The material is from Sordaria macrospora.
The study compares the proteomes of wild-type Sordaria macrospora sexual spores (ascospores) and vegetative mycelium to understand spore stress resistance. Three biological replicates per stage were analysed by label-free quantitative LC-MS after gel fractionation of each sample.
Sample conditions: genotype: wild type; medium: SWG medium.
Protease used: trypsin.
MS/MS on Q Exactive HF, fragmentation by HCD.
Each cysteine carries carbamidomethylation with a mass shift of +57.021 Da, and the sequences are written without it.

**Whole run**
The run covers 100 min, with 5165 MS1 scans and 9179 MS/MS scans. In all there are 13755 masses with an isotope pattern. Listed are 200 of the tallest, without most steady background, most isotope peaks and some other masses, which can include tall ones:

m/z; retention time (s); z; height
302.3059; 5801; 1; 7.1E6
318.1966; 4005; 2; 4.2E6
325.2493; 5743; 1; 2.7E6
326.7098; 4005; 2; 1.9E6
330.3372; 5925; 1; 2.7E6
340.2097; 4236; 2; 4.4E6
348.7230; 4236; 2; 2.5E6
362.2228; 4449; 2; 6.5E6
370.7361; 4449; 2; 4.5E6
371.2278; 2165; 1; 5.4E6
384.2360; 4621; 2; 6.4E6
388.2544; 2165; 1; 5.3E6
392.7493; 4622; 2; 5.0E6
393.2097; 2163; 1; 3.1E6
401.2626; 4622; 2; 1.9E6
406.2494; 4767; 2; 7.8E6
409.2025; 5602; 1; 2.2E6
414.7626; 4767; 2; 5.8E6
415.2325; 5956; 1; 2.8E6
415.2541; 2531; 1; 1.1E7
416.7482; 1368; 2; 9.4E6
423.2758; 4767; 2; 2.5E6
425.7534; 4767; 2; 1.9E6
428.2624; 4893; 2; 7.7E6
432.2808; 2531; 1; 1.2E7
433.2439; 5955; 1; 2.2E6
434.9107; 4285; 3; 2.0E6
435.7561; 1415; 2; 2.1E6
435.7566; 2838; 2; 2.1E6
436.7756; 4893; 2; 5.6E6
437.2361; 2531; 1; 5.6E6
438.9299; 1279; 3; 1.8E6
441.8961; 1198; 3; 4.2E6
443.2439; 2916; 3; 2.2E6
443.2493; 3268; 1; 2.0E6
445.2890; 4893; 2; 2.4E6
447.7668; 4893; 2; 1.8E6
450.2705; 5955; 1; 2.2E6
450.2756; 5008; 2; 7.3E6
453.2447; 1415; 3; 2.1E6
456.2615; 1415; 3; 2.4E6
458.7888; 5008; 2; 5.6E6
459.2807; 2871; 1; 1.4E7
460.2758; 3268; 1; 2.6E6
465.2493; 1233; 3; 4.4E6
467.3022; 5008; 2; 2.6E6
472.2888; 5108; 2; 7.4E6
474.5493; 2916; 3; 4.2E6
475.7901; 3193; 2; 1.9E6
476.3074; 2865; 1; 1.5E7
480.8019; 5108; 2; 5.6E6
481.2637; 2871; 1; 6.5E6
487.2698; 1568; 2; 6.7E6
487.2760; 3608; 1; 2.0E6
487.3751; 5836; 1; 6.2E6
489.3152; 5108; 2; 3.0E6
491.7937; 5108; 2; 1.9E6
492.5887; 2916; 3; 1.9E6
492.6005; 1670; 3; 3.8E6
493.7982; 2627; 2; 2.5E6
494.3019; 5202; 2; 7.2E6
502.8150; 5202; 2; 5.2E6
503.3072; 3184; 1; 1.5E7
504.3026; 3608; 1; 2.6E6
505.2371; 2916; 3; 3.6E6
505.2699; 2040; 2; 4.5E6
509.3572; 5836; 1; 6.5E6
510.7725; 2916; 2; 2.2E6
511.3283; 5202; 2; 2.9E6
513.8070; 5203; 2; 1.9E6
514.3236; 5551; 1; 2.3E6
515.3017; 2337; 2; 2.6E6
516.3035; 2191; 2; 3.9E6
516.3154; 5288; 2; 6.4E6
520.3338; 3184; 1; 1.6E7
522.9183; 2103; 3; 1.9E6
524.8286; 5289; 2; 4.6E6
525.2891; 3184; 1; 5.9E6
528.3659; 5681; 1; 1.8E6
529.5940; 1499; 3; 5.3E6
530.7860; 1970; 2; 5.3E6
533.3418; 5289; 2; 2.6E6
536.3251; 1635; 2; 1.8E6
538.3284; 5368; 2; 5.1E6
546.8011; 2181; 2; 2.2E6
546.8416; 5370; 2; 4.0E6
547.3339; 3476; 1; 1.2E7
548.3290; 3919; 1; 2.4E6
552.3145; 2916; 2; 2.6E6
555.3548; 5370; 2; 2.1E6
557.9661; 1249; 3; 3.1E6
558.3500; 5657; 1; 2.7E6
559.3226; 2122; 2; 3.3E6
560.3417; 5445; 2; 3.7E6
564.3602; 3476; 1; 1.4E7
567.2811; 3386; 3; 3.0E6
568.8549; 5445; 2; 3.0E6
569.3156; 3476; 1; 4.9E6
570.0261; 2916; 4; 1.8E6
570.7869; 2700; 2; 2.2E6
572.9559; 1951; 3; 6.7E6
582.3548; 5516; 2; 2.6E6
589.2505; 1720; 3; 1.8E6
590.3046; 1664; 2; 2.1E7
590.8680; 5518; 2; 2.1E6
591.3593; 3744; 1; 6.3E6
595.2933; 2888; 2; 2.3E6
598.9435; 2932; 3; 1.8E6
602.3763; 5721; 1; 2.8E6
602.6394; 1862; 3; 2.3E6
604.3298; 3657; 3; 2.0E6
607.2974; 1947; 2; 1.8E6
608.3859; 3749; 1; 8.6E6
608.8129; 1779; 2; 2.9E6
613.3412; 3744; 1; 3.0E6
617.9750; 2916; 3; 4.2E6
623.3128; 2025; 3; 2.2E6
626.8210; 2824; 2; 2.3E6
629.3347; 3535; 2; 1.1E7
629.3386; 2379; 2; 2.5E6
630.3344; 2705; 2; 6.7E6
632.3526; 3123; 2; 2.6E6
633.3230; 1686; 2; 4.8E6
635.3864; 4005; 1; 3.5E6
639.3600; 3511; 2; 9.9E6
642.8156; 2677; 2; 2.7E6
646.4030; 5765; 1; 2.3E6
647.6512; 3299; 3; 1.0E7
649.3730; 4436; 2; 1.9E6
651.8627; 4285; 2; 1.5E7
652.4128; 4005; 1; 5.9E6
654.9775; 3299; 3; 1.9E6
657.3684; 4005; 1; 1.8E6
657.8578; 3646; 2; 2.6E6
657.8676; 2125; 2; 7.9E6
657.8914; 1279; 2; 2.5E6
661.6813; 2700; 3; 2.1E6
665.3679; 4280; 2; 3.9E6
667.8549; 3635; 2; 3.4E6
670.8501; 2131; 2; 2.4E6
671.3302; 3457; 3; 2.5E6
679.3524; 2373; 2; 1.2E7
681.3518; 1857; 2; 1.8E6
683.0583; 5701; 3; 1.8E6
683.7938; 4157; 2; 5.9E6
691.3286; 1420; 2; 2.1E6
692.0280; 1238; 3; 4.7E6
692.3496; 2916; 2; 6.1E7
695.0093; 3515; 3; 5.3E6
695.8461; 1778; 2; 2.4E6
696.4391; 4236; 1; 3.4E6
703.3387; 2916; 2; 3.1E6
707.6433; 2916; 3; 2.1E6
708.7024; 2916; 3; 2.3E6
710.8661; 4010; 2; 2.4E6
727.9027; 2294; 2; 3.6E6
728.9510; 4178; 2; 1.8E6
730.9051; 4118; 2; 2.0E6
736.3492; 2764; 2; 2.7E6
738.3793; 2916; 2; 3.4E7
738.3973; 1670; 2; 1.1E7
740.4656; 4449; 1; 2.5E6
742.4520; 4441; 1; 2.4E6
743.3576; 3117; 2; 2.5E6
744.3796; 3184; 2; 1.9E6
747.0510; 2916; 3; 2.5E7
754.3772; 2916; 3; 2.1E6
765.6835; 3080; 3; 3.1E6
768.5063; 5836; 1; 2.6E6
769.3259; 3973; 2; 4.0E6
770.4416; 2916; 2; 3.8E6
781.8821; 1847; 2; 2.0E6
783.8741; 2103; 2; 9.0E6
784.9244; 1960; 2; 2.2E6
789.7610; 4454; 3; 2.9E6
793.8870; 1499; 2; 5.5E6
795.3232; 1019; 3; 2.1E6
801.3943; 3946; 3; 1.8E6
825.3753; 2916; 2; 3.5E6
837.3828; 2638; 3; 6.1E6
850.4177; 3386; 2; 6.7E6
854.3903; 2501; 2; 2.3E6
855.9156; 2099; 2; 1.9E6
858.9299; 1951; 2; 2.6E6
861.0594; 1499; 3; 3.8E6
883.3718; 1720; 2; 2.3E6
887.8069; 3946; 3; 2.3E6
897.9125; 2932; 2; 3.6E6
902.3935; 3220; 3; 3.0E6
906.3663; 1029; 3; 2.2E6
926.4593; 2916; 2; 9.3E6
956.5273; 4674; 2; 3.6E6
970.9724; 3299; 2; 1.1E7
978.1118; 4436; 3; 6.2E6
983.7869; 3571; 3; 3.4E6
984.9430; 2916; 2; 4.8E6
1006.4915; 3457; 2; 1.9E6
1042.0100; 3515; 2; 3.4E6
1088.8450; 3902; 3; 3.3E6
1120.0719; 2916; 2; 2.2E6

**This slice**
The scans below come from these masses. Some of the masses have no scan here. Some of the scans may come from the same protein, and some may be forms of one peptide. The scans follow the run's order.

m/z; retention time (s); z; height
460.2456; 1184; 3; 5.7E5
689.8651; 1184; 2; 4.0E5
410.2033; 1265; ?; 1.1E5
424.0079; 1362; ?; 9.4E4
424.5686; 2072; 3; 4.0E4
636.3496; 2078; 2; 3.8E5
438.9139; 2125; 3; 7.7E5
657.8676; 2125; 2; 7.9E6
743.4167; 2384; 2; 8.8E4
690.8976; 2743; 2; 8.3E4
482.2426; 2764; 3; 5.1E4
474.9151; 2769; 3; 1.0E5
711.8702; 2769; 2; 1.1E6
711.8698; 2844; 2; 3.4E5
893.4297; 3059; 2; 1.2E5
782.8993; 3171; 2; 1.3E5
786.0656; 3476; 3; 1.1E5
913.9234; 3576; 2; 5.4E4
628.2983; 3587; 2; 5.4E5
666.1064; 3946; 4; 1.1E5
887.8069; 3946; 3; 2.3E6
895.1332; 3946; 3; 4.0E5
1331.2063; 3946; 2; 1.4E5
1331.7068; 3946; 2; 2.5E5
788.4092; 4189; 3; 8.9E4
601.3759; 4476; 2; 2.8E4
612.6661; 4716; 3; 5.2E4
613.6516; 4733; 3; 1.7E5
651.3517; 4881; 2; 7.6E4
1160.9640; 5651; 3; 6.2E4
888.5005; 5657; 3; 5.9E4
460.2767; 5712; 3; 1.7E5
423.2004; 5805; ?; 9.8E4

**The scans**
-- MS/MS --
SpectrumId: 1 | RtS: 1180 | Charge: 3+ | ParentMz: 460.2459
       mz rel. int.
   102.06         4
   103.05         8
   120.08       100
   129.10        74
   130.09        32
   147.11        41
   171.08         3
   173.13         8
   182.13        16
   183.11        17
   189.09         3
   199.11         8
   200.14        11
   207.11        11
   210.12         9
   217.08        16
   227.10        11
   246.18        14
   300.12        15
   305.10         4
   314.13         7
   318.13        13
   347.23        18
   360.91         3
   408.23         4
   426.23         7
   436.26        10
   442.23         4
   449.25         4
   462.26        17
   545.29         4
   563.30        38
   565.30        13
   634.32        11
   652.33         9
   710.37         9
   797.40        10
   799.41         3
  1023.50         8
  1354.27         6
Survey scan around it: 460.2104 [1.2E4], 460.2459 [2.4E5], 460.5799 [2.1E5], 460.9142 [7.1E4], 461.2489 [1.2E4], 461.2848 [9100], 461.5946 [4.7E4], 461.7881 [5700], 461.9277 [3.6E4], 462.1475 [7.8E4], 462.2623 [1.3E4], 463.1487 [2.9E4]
Candidates: {"QVKPESFTDTVK": "99%"}
From: Catalase (SMACR_04557, A0A8S8ZIV8)
Peak assignments: imm(E) at 102.06, imm(F) at 120.08, y1-H2O at 129.10, y1-NH3 at 130.09, y1 at 147.11, int(ES-CO) at 189.09, int(PE-CO) at 199.11, a2 at 200.14, b2-H2O at 210.12, int(ES) at 217.08, int(PE) at 227.10, y2 at 246.18, int(TDT-H2O) at 300.12, int(PES) at 314.13, int(TDT) at 318.13, y3 at 347.23, b4-NH3 at 436.26, int(KPES) at 442.23, y4 at 462.26, y5-H2O at 545.29, y5 at 563.30, b5-NH3 at 565.30, b6-NH3 at 652.33, y6 at 710.37, y7 at 797.40, y9 at 1023.50

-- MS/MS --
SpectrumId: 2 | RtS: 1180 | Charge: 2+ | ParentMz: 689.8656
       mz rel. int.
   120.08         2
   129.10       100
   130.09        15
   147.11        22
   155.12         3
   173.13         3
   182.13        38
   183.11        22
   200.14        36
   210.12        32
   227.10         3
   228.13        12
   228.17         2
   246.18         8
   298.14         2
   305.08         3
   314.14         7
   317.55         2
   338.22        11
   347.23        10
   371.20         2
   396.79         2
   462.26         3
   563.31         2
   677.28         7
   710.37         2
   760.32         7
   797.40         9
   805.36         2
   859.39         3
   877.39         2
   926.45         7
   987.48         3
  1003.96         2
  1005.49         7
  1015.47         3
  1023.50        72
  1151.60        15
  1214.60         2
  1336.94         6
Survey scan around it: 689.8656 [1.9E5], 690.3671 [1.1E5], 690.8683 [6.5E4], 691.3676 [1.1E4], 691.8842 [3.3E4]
The same neutral mass as scan 1, at another charge and at about the same time. Recurring here: scan 1's y1, y2, y3, y4, y5, y6, y7 and y9.
Candidates: {"QVKPESFTDTVK": "99%"}
From: Catalase (SMACR_04557, A0A8S8ZIV8)
Peak assignments: imm(F) at 120.08, y1-H2O at 129.10, y1-NH3 at 130.09, y1 at 147.11, a2 at 200.14, b2-H2O at 210.12, int(PE) at 227.10, b2 at 228.13, y2-H2O at 228.17, y2 at 246.18, int(PES) at 314.14, b3-H2O at 338.22, y3 at 347.23, y4 at 462.26, y5 at 563.31, int(PESFTD) at 677.28, y6 at 710.37, y7 at 797.40, y8 at 926.45, y9-H2O at 1005.49, b9-NH3 at 1015.47, y9 at 1023.50, y10 at 1151.60, b11-H2O at 1214.60

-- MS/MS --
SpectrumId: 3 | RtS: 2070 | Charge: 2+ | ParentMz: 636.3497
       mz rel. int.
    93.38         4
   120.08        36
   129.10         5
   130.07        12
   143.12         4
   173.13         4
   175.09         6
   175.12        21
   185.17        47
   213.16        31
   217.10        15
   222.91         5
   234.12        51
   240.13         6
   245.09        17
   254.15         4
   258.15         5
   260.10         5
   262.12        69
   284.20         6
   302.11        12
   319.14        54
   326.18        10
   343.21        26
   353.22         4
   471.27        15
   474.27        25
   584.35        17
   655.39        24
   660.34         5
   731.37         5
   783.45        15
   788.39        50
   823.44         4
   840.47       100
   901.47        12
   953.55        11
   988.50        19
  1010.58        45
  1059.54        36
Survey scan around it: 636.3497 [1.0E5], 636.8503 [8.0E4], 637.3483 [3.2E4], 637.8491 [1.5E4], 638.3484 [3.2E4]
Candidates: {"NFGIGQAIQPAR": "99%"}
From: 60S ribosomal protein L8 (SMACR_03419, A0A8S8ZCL8)
Peak assignments: imm(F) at 120.08, y1 at 175.12, a2 at 234.12, b2-NH3 at 245.09, b2 at 262.12, b3-NH3 at 302.11, b3 at 319.14, y3-NH3 at 326.18, y3 at 343.21, y4 at 471.27, y5 at 584.35, y6 at 655.39, y7 at 783.45, y8-NH3 at 823.44, y8 at 840.47, y9 at 953.55, y10 at 1010.58

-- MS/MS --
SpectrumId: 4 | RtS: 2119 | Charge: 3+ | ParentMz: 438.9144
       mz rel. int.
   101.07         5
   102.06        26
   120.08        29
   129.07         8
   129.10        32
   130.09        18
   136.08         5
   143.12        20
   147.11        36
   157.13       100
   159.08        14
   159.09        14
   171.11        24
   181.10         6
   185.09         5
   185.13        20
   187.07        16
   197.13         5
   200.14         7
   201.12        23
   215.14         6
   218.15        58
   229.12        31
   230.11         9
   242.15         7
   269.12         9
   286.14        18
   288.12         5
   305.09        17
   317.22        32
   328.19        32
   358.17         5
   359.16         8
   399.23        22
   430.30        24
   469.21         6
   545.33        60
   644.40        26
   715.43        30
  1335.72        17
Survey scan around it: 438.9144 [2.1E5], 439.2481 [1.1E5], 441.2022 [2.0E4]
Candidates: {"AIGATGEAVDLVAK": "99%"}
From: Catalase (SMACR_04557, A0A8S8ZIV8)
Peak assignments: int(GA-CO) at 101.07, imm(E) at 102.06, int(GA) at 129.07, y1-H2O at 129.10, y1-NH3 at 130.09, int(IG-CO) at 143.12, y1 at 147.11, a2 at 157.13, int(TG) at 159.08, int(IG) at 171.11, b2 at 185.13, int(GE) at 187.07, y2-H2O at 200.14, y2-NH3 at 201.12, y2 at 218.15, int(DL) at 229.12, int(GAT) at 230.11, b3 at 242.15, int(AVD) at 286.14, int(TGE) at 288.12, y3 at 317.22, int(VDL) at 328.19, int(ATGE) at 359.16, int(AVDL) at 399.23, y4 at 430.30, y5 at 545.33, y6 at 644.40, y7 at 715.43

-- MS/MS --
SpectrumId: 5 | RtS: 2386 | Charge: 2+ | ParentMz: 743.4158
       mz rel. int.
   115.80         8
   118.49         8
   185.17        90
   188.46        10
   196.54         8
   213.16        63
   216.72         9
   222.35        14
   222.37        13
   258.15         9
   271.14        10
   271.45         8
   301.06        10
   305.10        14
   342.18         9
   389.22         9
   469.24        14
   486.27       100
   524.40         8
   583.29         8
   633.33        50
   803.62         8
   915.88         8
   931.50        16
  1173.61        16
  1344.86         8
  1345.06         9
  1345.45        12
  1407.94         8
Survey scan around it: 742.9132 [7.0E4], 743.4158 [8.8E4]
Candidates: {"LVVGNAGQIFPNQK at M+1": "90%"}
From: General negative regulator of transcription subunit 1 (SMACR_03402, A0A8S8ZQ14)
Peak assignments: a2 at 185.17, b2 at 213.16, y2-NH3 at 258.15, int(VGN) at 271.14, int(VGNA) at 342.18, y3 at 389.22, y4-NH3 at 469.24, y4 at 486.27, y5 at 633.33, y8 at 931.50, y11 at 1173.61

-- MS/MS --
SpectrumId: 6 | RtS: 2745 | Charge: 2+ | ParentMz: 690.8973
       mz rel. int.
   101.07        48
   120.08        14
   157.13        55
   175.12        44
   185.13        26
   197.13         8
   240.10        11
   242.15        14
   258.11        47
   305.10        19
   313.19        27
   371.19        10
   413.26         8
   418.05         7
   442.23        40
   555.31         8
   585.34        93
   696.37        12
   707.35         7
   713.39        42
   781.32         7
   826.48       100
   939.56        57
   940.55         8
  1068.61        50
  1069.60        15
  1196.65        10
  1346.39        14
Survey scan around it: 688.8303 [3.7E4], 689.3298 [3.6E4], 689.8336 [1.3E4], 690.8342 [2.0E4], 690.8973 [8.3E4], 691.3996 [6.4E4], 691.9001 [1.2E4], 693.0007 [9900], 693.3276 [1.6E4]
Candidates: {"ALQEIIQPVVDR": "99%"}
From: General negative regulator of transcription subunit 1 (SMACR_03402, A0A8S8ZQ14)
Peak assignments: imm(Q) at 101.07, a2 at 157.13, y1 at 175.12, b2 at 185.13, int(PV) at 197.13, int(LQ) at 242.15, int(QE) at 258.11, b3 at 313.19, int(LQE) at 371.19, b4 at 442.23, b5 at 555.31, y5 at 585.34, y6-NH3 at 696.37, y6 at 713.39, y7 at 826.48, y8 at 939.56, y9 at 1068.61, y10 at 1196.65

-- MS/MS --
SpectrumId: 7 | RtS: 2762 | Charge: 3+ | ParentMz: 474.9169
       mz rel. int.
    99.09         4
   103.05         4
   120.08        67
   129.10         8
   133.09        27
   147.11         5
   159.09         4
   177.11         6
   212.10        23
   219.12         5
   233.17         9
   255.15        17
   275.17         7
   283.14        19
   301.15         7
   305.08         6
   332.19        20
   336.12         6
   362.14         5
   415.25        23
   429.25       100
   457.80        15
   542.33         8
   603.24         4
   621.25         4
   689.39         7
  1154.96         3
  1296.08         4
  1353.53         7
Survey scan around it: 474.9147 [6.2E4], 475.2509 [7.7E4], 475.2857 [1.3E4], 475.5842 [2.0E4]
Candidates: {"STM[Oxidation]VDAIFIPGGAK": "99%"}
From: Catalase (SMACR_04557, A0A8S8ZIV8)
Peak assignments: imm(F) at 120.08, y1-H2O at 129.10, y1 at 147.11, int(PGG) at 212.10, y3 at 275.17, int(PGGA) at 283.14, y4 at 332.19, b3 at 336.12, int(M[Oxidation]VD) at 362.14, y5 at 429.25, y6 at 542.33, b6-H2O at 603.24, b6 at 621.25, y7 at 689.39

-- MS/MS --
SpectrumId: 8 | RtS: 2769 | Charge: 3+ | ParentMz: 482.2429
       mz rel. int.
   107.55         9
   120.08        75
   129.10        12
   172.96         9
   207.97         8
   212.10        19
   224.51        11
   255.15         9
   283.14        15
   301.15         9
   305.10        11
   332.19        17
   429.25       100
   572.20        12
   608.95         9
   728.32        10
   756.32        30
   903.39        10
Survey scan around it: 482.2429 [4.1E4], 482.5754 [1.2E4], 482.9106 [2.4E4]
Candidates: {"STM[Oxidation]VDAIFIPGGAK and a sodium ion in place of a proton (+21.982 Da), position not fixed by the fragments": "40%"}
From: Catalase (SMACR_04557, A0A8S8ZIV8), if the peptide is right
Peak assignments: imm(F) at 120.08, y1-H2O at 129.10, int(PGG) at 212.10, int(PGGA) at 283.14, y4 at 332.19, y5 at 429.25, b5 at 572.20, a7 at 728.32, b7 at 756.32, b8 at 903.39

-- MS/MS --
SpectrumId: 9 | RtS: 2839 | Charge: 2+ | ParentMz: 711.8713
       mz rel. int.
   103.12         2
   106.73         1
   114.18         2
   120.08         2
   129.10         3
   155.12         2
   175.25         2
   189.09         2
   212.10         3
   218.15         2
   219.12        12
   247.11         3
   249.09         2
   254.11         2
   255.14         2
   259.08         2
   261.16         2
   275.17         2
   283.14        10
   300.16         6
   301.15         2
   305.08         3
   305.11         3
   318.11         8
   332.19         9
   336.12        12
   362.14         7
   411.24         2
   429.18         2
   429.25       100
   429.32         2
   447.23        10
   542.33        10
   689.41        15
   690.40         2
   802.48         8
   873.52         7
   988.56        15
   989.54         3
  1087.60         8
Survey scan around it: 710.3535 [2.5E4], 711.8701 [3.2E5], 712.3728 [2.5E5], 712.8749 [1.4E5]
Same neutral mass as scan 7, at another charge. Shared peaks include scan 7's b3, y3, y4, y5, y6 and y7.
Candidates: {"STM[Oxidation]VDAIFIPGGAK": "99%"}
From: Catalase (SMACR_04557, A0A8S8ZIV8)
Peak assignments: imm(F) at 120.08, y1-H2O at 129.10, b2 at 189.09, int(PGG) at 212.10, y2 at 218.15, int(M[Oxidation]V-CO) at 219.12, int(M[Oxidation]V) at 247.11, int(TM[Oxidation]) at 249.09, int(IF) at 261.16, y3 at 275.17, int(PGGA) at 283.14, int(DAI) at 300.16, b3-H2O at 318.11, y4 at 332.19, b3 at 336.12, int(M[Oxidation]VD) at 362.14, y5 at 429.25, int(DAIF) at 447.23, y6 at 542.33, y7 at 689.41, y8 at 802.48, y9 at 873.52, y10 at 988.56, y11 at 1087.60

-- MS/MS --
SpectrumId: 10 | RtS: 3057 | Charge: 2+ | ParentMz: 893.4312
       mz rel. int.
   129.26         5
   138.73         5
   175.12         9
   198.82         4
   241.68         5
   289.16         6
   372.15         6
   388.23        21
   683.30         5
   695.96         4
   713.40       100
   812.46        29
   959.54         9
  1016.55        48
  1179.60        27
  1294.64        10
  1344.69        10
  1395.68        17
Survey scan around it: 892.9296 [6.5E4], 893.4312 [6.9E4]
Candidates: {"SGSGTTDYGFVPLDVNR at M+1": "99%"}
From: General negative regulator of transcription subunit 1 (SMACR_03402, A0A8S8ZQ14)
Peak assignments: y1 at 175.12, y2 at 289.16, b5-H2O at 372.15, y3 at 388.23, y6 at 713.40, y7 at 812.46, y8 at 959.54, y9 at 1016.55, y10 at 1179.60, y11 at 1294.64, y12 at 1395.68

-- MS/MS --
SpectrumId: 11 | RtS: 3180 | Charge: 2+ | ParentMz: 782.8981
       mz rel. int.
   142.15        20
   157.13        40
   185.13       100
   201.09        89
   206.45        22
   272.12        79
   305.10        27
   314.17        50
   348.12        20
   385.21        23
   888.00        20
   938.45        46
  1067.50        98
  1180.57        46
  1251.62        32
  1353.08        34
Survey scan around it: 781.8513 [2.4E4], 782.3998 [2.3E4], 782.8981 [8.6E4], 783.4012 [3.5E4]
Candidates: {"IAEAIETGTEDLFR": "90%"}
From: General negative regulator of transcription subunit 1 (SMACR_03402, A0A8S8ZQ14)
Peak assignments: a2 at 157.13, b2 at 185.13, int(AE) at 201.09, int(AEA) at 272.12, b3 at 314.17, b4 at 385.21, y8 at 938.45, y9 at 1067.50, y10 at 1180.57, y11 at 1251.62

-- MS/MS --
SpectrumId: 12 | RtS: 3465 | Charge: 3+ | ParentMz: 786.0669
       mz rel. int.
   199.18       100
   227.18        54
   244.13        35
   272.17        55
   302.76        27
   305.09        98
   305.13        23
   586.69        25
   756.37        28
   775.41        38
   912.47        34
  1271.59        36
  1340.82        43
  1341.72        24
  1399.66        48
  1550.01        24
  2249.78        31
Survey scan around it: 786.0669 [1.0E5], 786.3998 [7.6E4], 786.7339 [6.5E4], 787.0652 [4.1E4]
Candidates: {"LLDSLTAAATGATEEHFNELPR": "90%"}
From: General negative regulator of transcription subunit 1 (SMACR_03402, A0A8S8ZQ14)
Peak assignments: a2 at 199.18, b2 at 227.18, int(TAA) at 244.13, y2 at 272.17, y6 at 775.41, y7 at 912.47, y10 at 1271.59, y12 at 1399.66

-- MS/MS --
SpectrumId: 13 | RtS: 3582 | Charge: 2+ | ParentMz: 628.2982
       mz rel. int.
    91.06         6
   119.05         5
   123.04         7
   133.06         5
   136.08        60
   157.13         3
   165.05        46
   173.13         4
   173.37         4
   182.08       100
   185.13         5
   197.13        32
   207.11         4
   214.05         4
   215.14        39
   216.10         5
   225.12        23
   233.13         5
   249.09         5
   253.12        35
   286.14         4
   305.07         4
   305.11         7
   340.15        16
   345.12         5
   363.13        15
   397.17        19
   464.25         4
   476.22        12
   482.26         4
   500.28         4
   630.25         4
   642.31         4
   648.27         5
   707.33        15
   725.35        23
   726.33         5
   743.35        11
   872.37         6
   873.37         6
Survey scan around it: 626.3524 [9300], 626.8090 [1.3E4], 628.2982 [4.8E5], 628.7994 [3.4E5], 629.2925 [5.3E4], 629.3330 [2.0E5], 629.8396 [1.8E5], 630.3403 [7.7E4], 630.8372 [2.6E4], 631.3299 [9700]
Candidates: {"ELDGLNTM[Oxidation]IAY": "90%"}
From: Catalase (SMACR_04557, A0A8S8ZIV8)
Peak assignments: imm(Y) at 136.08, int(IA-CO) at 157.13, y1 at 182.08, int(IA) at 185.13, a2 at 215.14, int(NT) at 216.10, b2-H2O at 225.12, int(TM[Oxidation]) at 249.09, y2 at 253.12, int(LDG) at 286.14, b3-H2O at 340.15, int(NTM[Oxidation]-H2O) at 345.12, int(NTM[Oxidation]) at 363.13, b4-H2O at 397.17, b6 at 642.31, b7-H2O at 725.35, b7-NH3 at 726.33, b7 at 743.35, b8-H2O at 872.37, b8-NH3 at 873.37

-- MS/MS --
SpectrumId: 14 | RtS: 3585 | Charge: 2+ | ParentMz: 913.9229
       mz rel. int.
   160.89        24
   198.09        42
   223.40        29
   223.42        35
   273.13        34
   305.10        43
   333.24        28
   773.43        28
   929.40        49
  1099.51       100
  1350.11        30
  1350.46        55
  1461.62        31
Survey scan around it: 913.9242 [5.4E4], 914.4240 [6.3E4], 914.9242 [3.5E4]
Candidates: {"NWDRELDGLNTM[Oxidation]IAY": "60%"}
From: Catalase (SMACR_04557, A0A8S8ZIV8), if the peptide is right
Peak assignments: a2 at 273.13, b7 at 929.40, b9 at 1099.51, b12 at 1461.62

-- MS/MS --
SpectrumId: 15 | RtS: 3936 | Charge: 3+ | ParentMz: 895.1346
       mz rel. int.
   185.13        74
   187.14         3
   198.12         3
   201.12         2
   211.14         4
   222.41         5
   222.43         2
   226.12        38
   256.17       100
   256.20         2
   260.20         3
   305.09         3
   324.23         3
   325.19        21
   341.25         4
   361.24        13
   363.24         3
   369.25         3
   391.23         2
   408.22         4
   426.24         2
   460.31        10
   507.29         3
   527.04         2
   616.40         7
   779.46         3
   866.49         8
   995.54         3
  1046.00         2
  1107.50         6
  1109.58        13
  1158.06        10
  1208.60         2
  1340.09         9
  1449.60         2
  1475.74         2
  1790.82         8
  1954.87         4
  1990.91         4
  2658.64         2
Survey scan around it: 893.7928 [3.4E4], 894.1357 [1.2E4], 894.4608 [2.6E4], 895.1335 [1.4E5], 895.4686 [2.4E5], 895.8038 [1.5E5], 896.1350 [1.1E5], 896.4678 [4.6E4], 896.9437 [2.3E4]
Candidates: {"AIALPQVTVSNETEVNESYGVVTLK with a sodium ion in place of a proton (+21.982 Da) (unlocalised)": "90%"}
From: Catalase (SMACR_04557, A0A8S8ZIV8)
Peak assignments: b2 at 185.13, int(PQ-CO) at 198.12, int(VT) at 201.12, int(LP) at 211.14, int(PQ) at 226.12, b3 at 256.17, y2 at 260.20, int(PQV) at 325.19, a4 at 341.25, y3 at 361.24, b4 at 369.25, y4 at 460.31, y6 at 616.40, y7 at 779.46, y8 at 866.49, y9 at 995.54, y10 at 1109.58, y21++ at 1158.06, b14 at 1475.74, y16 at 1790.82

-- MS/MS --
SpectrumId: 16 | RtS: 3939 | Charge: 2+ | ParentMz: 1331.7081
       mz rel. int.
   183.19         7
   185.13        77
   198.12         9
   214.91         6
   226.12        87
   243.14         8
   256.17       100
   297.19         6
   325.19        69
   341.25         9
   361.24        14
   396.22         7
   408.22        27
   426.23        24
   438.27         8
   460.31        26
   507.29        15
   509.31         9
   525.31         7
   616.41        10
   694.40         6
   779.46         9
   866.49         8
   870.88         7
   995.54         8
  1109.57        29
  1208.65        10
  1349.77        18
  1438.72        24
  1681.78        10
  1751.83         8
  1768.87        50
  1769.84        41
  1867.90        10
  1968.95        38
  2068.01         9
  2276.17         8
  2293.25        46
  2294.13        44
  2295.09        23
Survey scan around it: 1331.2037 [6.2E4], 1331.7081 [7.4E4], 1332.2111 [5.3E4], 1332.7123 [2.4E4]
Relative to scan 15, the neutral mass is about 20.98 Da lighter. Shared peaks include scan 15's b3, y3, y4, y6, y7, y8, y9 and y10.
Candidates: {"AIALPQ[Deamidated]VTVSNETEVNESYGVVTLK": "75%", "AIALPQVTVSNETEVNESYGVVTLK at M+1": "15%"}
From: Catalase (SMACR_04557, A0A8S8ZIV8)
Peak assignments (top candidate): b2 at 185.13, b3 at 256.17, y3 at 361.24, y4 at 460.31, y6 at 616.41, b7 at 694.40, y7 at 779.46, y8 at 866.49, y9 at 995.54, y10 at 1109.57, y11 at 1208.65, y13 at 1438.72, y16-NH3 at 1751.83, y16 at 1768.87, y17 at 1867.90, y18 at 1968.95, y19 at 2068.01, y21-H2O at 2276.17, y21 at 2294.13

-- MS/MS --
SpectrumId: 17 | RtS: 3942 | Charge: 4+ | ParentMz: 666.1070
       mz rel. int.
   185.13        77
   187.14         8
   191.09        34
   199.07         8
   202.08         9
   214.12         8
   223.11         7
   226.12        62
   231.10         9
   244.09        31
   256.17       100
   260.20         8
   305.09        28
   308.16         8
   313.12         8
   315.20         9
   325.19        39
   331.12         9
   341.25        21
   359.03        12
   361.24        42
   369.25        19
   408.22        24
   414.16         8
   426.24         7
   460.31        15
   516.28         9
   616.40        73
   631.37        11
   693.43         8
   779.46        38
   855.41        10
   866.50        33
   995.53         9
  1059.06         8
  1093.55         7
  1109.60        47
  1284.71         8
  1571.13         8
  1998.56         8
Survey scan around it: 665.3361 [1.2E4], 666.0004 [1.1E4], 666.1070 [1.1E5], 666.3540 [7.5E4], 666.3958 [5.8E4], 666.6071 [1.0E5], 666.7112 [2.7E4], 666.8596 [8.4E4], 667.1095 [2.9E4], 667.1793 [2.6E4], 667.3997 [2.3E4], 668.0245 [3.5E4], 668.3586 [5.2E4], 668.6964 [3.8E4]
Compared with scan 15, this peptide measures about 21.98 Da lighter. Shared peaks include that scan's y2, y3, y4, y6, y7, y8, y9 and y10.
Candidates: {"AIALPQVTVSNETEVNESYGVVTLK": "99%"}
From: Catalase (SMACR_04557, A0A8S8ZIV8)
Peak assignments: b2 at 185.13, int(SN) at 202.08, int(VN) at 214.12, int(PQ) at 226.12, int(ET) at 231.10, int(NE) at 244.09, b3 at 256.17, y2 at 260.20, int(SNE-H2O) at 313.12, int(PQV) at 325.19, int(SNE) at 331.12, a4 at 341.25, y3 at 361.24, b4 at 369.25, int(PQVT) at 426.24, y4 at 460.31, y6 at 616.40, b7 at 693.43, y7 at 779.46, y8 at 866.50, y9 at 995.53, y10 at 1109.60

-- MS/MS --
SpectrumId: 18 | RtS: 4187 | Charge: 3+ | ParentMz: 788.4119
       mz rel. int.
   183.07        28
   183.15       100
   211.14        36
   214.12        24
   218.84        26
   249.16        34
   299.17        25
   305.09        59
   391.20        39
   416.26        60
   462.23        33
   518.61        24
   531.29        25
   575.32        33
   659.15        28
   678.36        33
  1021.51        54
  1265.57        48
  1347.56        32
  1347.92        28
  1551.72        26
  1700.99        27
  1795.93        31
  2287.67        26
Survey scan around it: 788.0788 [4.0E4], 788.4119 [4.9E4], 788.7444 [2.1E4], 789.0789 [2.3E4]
Candidates: {"LYNALLPIAQDESQQFDIQR at M+1": "90%"}
From: General negative regulator of transcription subunit 1 (SMACR_03402, A0A8S8ZQ14)
Peak assignments: int(LP-CO) at 183.15, int(LP) at 211.14, a2 at 249.16, int(NAL) at 299.17, b3 at 391.20, y3 at 416.26, b4 at 462.23, y4 at 531.29, b5 at 575.32, y5 at 678.36, y8 at 1021.51, y10 at 1265.57

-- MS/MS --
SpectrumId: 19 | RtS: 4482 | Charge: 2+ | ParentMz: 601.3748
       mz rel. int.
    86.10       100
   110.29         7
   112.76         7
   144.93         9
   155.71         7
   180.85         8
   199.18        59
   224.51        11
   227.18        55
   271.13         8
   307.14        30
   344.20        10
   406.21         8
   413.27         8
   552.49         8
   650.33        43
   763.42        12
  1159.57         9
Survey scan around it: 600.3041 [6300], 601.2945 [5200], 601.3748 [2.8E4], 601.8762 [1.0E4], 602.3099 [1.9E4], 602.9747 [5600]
Candidates: {"LLIVIPFVCK": "99%"}
From: General negative regulator of transcription subunit 1 (SMACR_03402, A0A8S8ZQ14)
Peak assignments: imm(L/I) at 86.10, a2 at 199.18, b2 at 227.18, y2 at 307.14, int(PFV) at 344.20, y3 at 406.21, y5 at 650.33, y6 at 763.42

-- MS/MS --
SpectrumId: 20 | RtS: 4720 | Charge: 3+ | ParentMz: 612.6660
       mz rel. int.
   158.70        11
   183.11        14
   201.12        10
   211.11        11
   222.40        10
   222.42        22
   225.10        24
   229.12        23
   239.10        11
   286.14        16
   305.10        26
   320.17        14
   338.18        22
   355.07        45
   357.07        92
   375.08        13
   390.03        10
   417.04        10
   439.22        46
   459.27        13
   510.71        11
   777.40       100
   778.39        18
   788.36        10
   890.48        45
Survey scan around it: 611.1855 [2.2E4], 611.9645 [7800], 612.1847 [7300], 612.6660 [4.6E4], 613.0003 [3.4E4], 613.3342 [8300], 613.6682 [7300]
Candidates: {"[Gln->pyro-Glu]-QVIDAVISHIGNFAVNR": "90%"}
From: General negative regulator of transcription subunit 1 (SMACR_03402, A0A8S8ZQ14)
Peak assignments: a2 at 183.11, b2 at 211.11, int(DAV) at 286.14, int(ISH-H2O) at 320.17, int(ISH) at 338.18, b4 at 439.22, y4 at 459.27, y7 at 777.40, y8 at 890.48

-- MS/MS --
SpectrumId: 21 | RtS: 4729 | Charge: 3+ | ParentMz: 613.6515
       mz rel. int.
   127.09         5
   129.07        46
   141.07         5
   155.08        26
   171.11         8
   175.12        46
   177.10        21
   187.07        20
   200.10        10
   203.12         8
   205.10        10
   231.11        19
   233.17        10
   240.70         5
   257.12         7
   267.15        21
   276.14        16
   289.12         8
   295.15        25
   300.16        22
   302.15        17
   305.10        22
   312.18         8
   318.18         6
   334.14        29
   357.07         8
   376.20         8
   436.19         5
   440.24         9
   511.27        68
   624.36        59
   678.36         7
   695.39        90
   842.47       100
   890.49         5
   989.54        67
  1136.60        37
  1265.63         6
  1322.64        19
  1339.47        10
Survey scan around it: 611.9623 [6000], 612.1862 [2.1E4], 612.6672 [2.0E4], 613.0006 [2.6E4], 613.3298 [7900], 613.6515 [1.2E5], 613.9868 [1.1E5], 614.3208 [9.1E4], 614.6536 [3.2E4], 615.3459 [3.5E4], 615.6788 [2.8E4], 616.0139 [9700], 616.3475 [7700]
Candidates: {"GAAGFLGEFFFAIAQHR": "99%"}
From: Catalase (SMACR_04557, A0A8S8ZIV8)
Peak assignments: b2 at 129.07, int(LG) at 171.11, y1 at 175.12, int(GF-CO) at 177.10, int(GE) at 187.07, b3 at 200.10, int(GF) at 205.10, b4 at 257.12, int(AGF) at 276.14, y2-NH3 at 295.15, int(LGE) at 300.16, y2 at 312.18, int(GFL) at 318.18, int(GEF) at 334.14, y3 at 440.24, y4 at 511.27, y5 at 624.36, y6-NH3 at 678.36, y6 at 695.39, y7 at 842.47, y8 at 989.54, y9 at 1136.60, y10 at 1265.63, y11 at 1322.64

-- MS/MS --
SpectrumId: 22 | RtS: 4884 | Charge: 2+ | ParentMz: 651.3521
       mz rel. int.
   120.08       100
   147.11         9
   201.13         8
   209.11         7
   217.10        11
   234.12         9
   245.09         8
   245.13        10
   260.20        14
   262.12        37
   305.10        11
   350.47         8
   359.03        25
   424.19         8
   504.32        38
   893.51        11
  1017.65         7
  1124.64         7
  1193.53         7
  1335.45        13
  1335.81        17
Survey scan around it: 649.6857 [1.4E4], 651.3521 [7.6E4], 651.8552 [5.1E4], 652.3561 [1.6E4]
Candidates: {"FNFFELPFIK": "99%"}
From: General negative regulator of transcription subunit 1 (SMACR_03402, A0A8S8ZQ14)
Peak assignments: imm(F) at 120.08, y1 at 147.11, a2 at 234.12, b2-NH3 at 245.09, int(PF) at 245.13, y2 at 260.20, b2 at 262.12, int(FFE) at 424.19, y4 at 504.32, y7 at 893.51

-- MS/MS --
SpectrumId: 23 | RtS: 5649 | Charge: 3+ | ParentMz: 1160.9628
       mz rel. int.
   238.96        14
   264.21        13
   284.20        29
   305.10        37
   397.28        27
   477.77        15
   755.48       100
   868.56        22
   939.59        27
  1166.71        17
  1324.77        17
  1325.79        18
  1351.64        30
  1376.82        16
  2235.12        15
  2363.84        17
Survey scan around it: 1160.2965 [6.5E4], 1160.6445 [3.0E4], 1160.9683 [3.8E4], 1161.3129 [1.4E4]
Candidates: {"VAIIIADGYDNVAYDAAYAAISANLAIPLVIGTR at M+3": "50%", "VAIIIADGYDN[Deamidated]VAYDAAYAAISANLAIPLVIGTR at M+2": "10%"}
From: Catalase (SMACR_04557, A0A8S8ZIV8), if the peptide is right
Peak assignments (top candidate): b3 at 284.20, b4 at 397.28, y7 at 755.48, y8 at 868.56, y9 at 939.59, y11 at 1166.71, y13 at 1324.77, y13 isotope at 1325.79

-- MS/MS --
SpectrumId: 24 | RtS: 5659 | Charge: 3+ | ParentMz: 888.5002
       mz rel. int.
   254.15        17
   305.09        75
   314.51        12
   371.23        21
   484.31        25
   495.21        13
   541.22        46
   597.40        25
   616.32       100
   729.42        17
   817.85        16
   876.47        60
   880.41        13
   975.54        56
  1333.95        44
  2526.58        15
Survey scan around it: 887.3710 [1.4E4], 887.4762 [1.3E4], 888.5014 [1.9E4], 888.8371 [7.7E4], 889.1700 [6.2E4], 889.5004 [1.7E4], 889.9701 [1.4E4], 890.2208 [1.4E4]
Candidates: {"ASLVLIPNDVDPIELVVFLPALCR": "90%"}
From: 60S ribosomal protein L8 (SMACR_03419, A0A8S8ZCL8)
Peak assignments: b3-H2O at 254.15, b4 at 371.23, b5 at 484.31, b6 at 597.40, y5 at 616.32, y6 at 729.42, y7 at 876.47, y8 at 975.54

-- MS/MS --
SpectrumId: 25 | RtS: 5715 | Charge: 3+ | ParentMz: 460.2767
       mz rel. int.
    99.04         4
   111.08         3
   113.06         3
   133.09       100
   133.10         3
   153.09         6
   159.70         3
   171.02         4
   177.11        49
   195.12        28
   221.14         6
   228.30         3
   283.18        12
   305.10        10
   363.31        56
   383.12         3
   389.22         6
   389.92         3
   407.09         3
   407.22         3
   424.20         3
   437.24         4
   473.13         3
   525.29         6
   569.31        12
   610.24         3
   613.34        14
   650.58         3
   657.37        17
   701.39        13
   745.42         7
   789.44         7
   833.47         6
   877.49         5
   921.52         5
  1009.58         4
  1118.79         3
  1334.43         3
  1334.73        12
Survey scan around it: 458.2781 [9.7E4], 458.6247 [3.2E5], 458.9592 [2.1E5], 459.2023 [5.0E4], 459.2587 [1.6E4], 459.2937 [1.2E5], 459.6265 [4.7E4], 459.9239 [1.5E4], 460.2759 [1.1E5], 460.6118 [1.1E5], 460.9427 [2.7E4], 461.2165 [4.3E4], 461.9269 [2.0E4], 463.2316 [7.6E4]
Candidates: no peptide assigned

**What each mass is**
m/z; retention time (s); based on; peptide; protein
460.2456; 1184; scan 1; QVKPESFTDTVK; Catalase (A0A8S8ZIV8)
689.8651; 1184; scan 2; QVKPESFTDTVK; Catalase (A0A8S8ZIV8)
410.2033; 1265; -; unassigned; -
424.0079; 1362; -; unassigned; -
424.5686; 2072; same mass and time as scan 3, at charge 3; NFGIGQAIQPAR; 60S ribosomal protein L8 (A0A8S8ZCL8)
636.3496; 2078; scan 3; NFGIGQAIQPAR; 60S ribosomal protein L8 (A0A8S8ZCL8)
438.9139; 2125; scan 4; AIGATGEAVDLVAK; Catalase (A0A8S8ZIV8)
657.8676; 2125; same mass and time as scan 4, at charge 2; AIGATGEAVDLVAK; Catalase (A0A8S8ZIV8)
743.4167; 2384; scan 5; LVVGNAGQIFPNQK at M+1; General negative regulator of transcription subunit 1 (A0A8S8ZQ14)
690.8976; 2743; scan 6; ALQEIIQPVVDR; General negative regulator of transcription subunit 1 (A0A8S8ZQ14)
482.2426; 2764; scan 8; STM[Oxidation]VDAIFIPGGAK with a sodium ion in place of a proton (+21.982 Da); the site is not settled (only a guess); Catalase (A0A8S8ZIV8), if the peptide is right
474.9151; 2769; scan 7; STM[Oxidation]VDAIFIPGGAK; Catalase (A0A8S8ZIV8)
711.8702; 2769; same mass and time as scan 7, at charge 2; STM[Oxidation]VDAIFIPGGAK; Catalase (A0A8S8ZIV8)
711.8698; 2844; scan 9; STM[Oxidation]VDAIFIPGGAK; Catalase (A0A8S8ZIV8)
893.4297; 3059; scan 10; SGSGTTDYGFVPLDVNR at M+1; General negative regulator of transcription subunit 1 (A0A8S8ZQ14)
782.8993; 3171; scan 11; IAEAIETGTEDLFR; General negative regulator of transcription subunit 1 (A0A8S8ZQ14)
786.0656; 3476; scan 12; LLDSLTAAATGATEEHFNELPR; General negative regulator of transcription subunit 1 (A0A8S8ZQ14)
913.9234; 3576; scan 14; NWDRELDGLNTM[Oxidation]IAY (uncertain); Catalase (A0A8S8ZIV8), if the peptide is right
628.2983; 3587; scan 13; ELDGLNTM[Oxidation]IAY; Catalase (A0A8S8ZIV8)
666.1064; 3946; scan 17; AIALPQVTVSNETEVNESYGVVTLK; Catalase (A0A8S8ZIV8)
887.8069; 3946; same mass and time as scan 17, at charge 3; AIALPQVTVSNETEVNESYGVVTLK; Catalase (A0A8S8ZIV8)
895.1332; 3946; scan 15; AIALPQVTVSNETEVNESYGVVTLK with a sodium ion in place of a proton (+21.982 Da) (unlocalised); Catalase (A0A8S8ZIV8)
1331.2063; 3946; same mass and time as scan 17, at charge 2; AIALPQVTVSNETEVNESYGVVTLK; Catalase (A0A8S8ZIV8)
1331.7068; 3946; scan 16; AIALPQ[Deamidated]VTVSNETEVNESYGVVTLK (uncertain); Catalase (A0A8S8ZIV8)
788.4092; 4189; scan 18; LYNALLPIAQDESQQFDIQR at M+1; General negative regulator of transcription subunit 1 (A0A8S8ZQ14)
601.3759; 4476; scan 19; LLIVIPFVCK; General negative regulator of transcription subunit 1 (A0A8S8ZQ14)
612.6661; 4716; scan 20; [Gln->pyro-Glu]-QVIDAVISHIGNFAVNR; General negative regulator of transcription subunit 1 (A0A8S8ZQ14)
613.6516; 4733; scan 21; GAAGFLGEFFFAIAQHR; Catalase (A0A8S8ZIV8)
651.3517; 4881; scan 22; FNFFELPFIK; General negative regulator of transcription subunit 1 (A0A8S8ZQ14)
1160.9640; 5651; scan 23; VAIIIADGYDNVAYDAAYAAISANLAIPLVIGTR at M+3 (uncertain); Catalase (A0A8S8ZIV8), if the peptide is right
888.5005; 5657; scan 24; ASLVLIPNDVDPIELVVFLPALCR; 60S ribosomal protein L8 (A0A8S8ZCL8)
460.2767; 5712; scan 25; unassigned; -
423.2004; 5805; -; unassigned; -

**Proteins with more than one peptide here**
- Scans 1, 2, 4, 7, 9, 13, 15, 16, 17 and 21: 6 peptides of Catalase (SMACR_04557, A0A8S8ZIV8). These scans cover residues 643-656, 680-730, 734-750 and 755-765 of its 765 residues. Scans 8, 14 and 23 may belong here too.
- Scans 3 and 24: 2 peptides of 60S ribosomal protein L8 (SMACR_03419, A0A8S8ZCL8). These scans cover residues 36-47 and 151-174 of its 262 residues.
- Scans 5, 6, 10, 11, 12, 18, 19, 20 and 22: 9 peptides of General negative regulator of transcription subunit 1 (SMACR_03402, A0A8S8ZQ14). These scans cover residues 11-24, 53-66, 289-308, 971-980, 1116-1127, 1376-1397, 1930-1963 and 2073-2082 of its 2098 residues.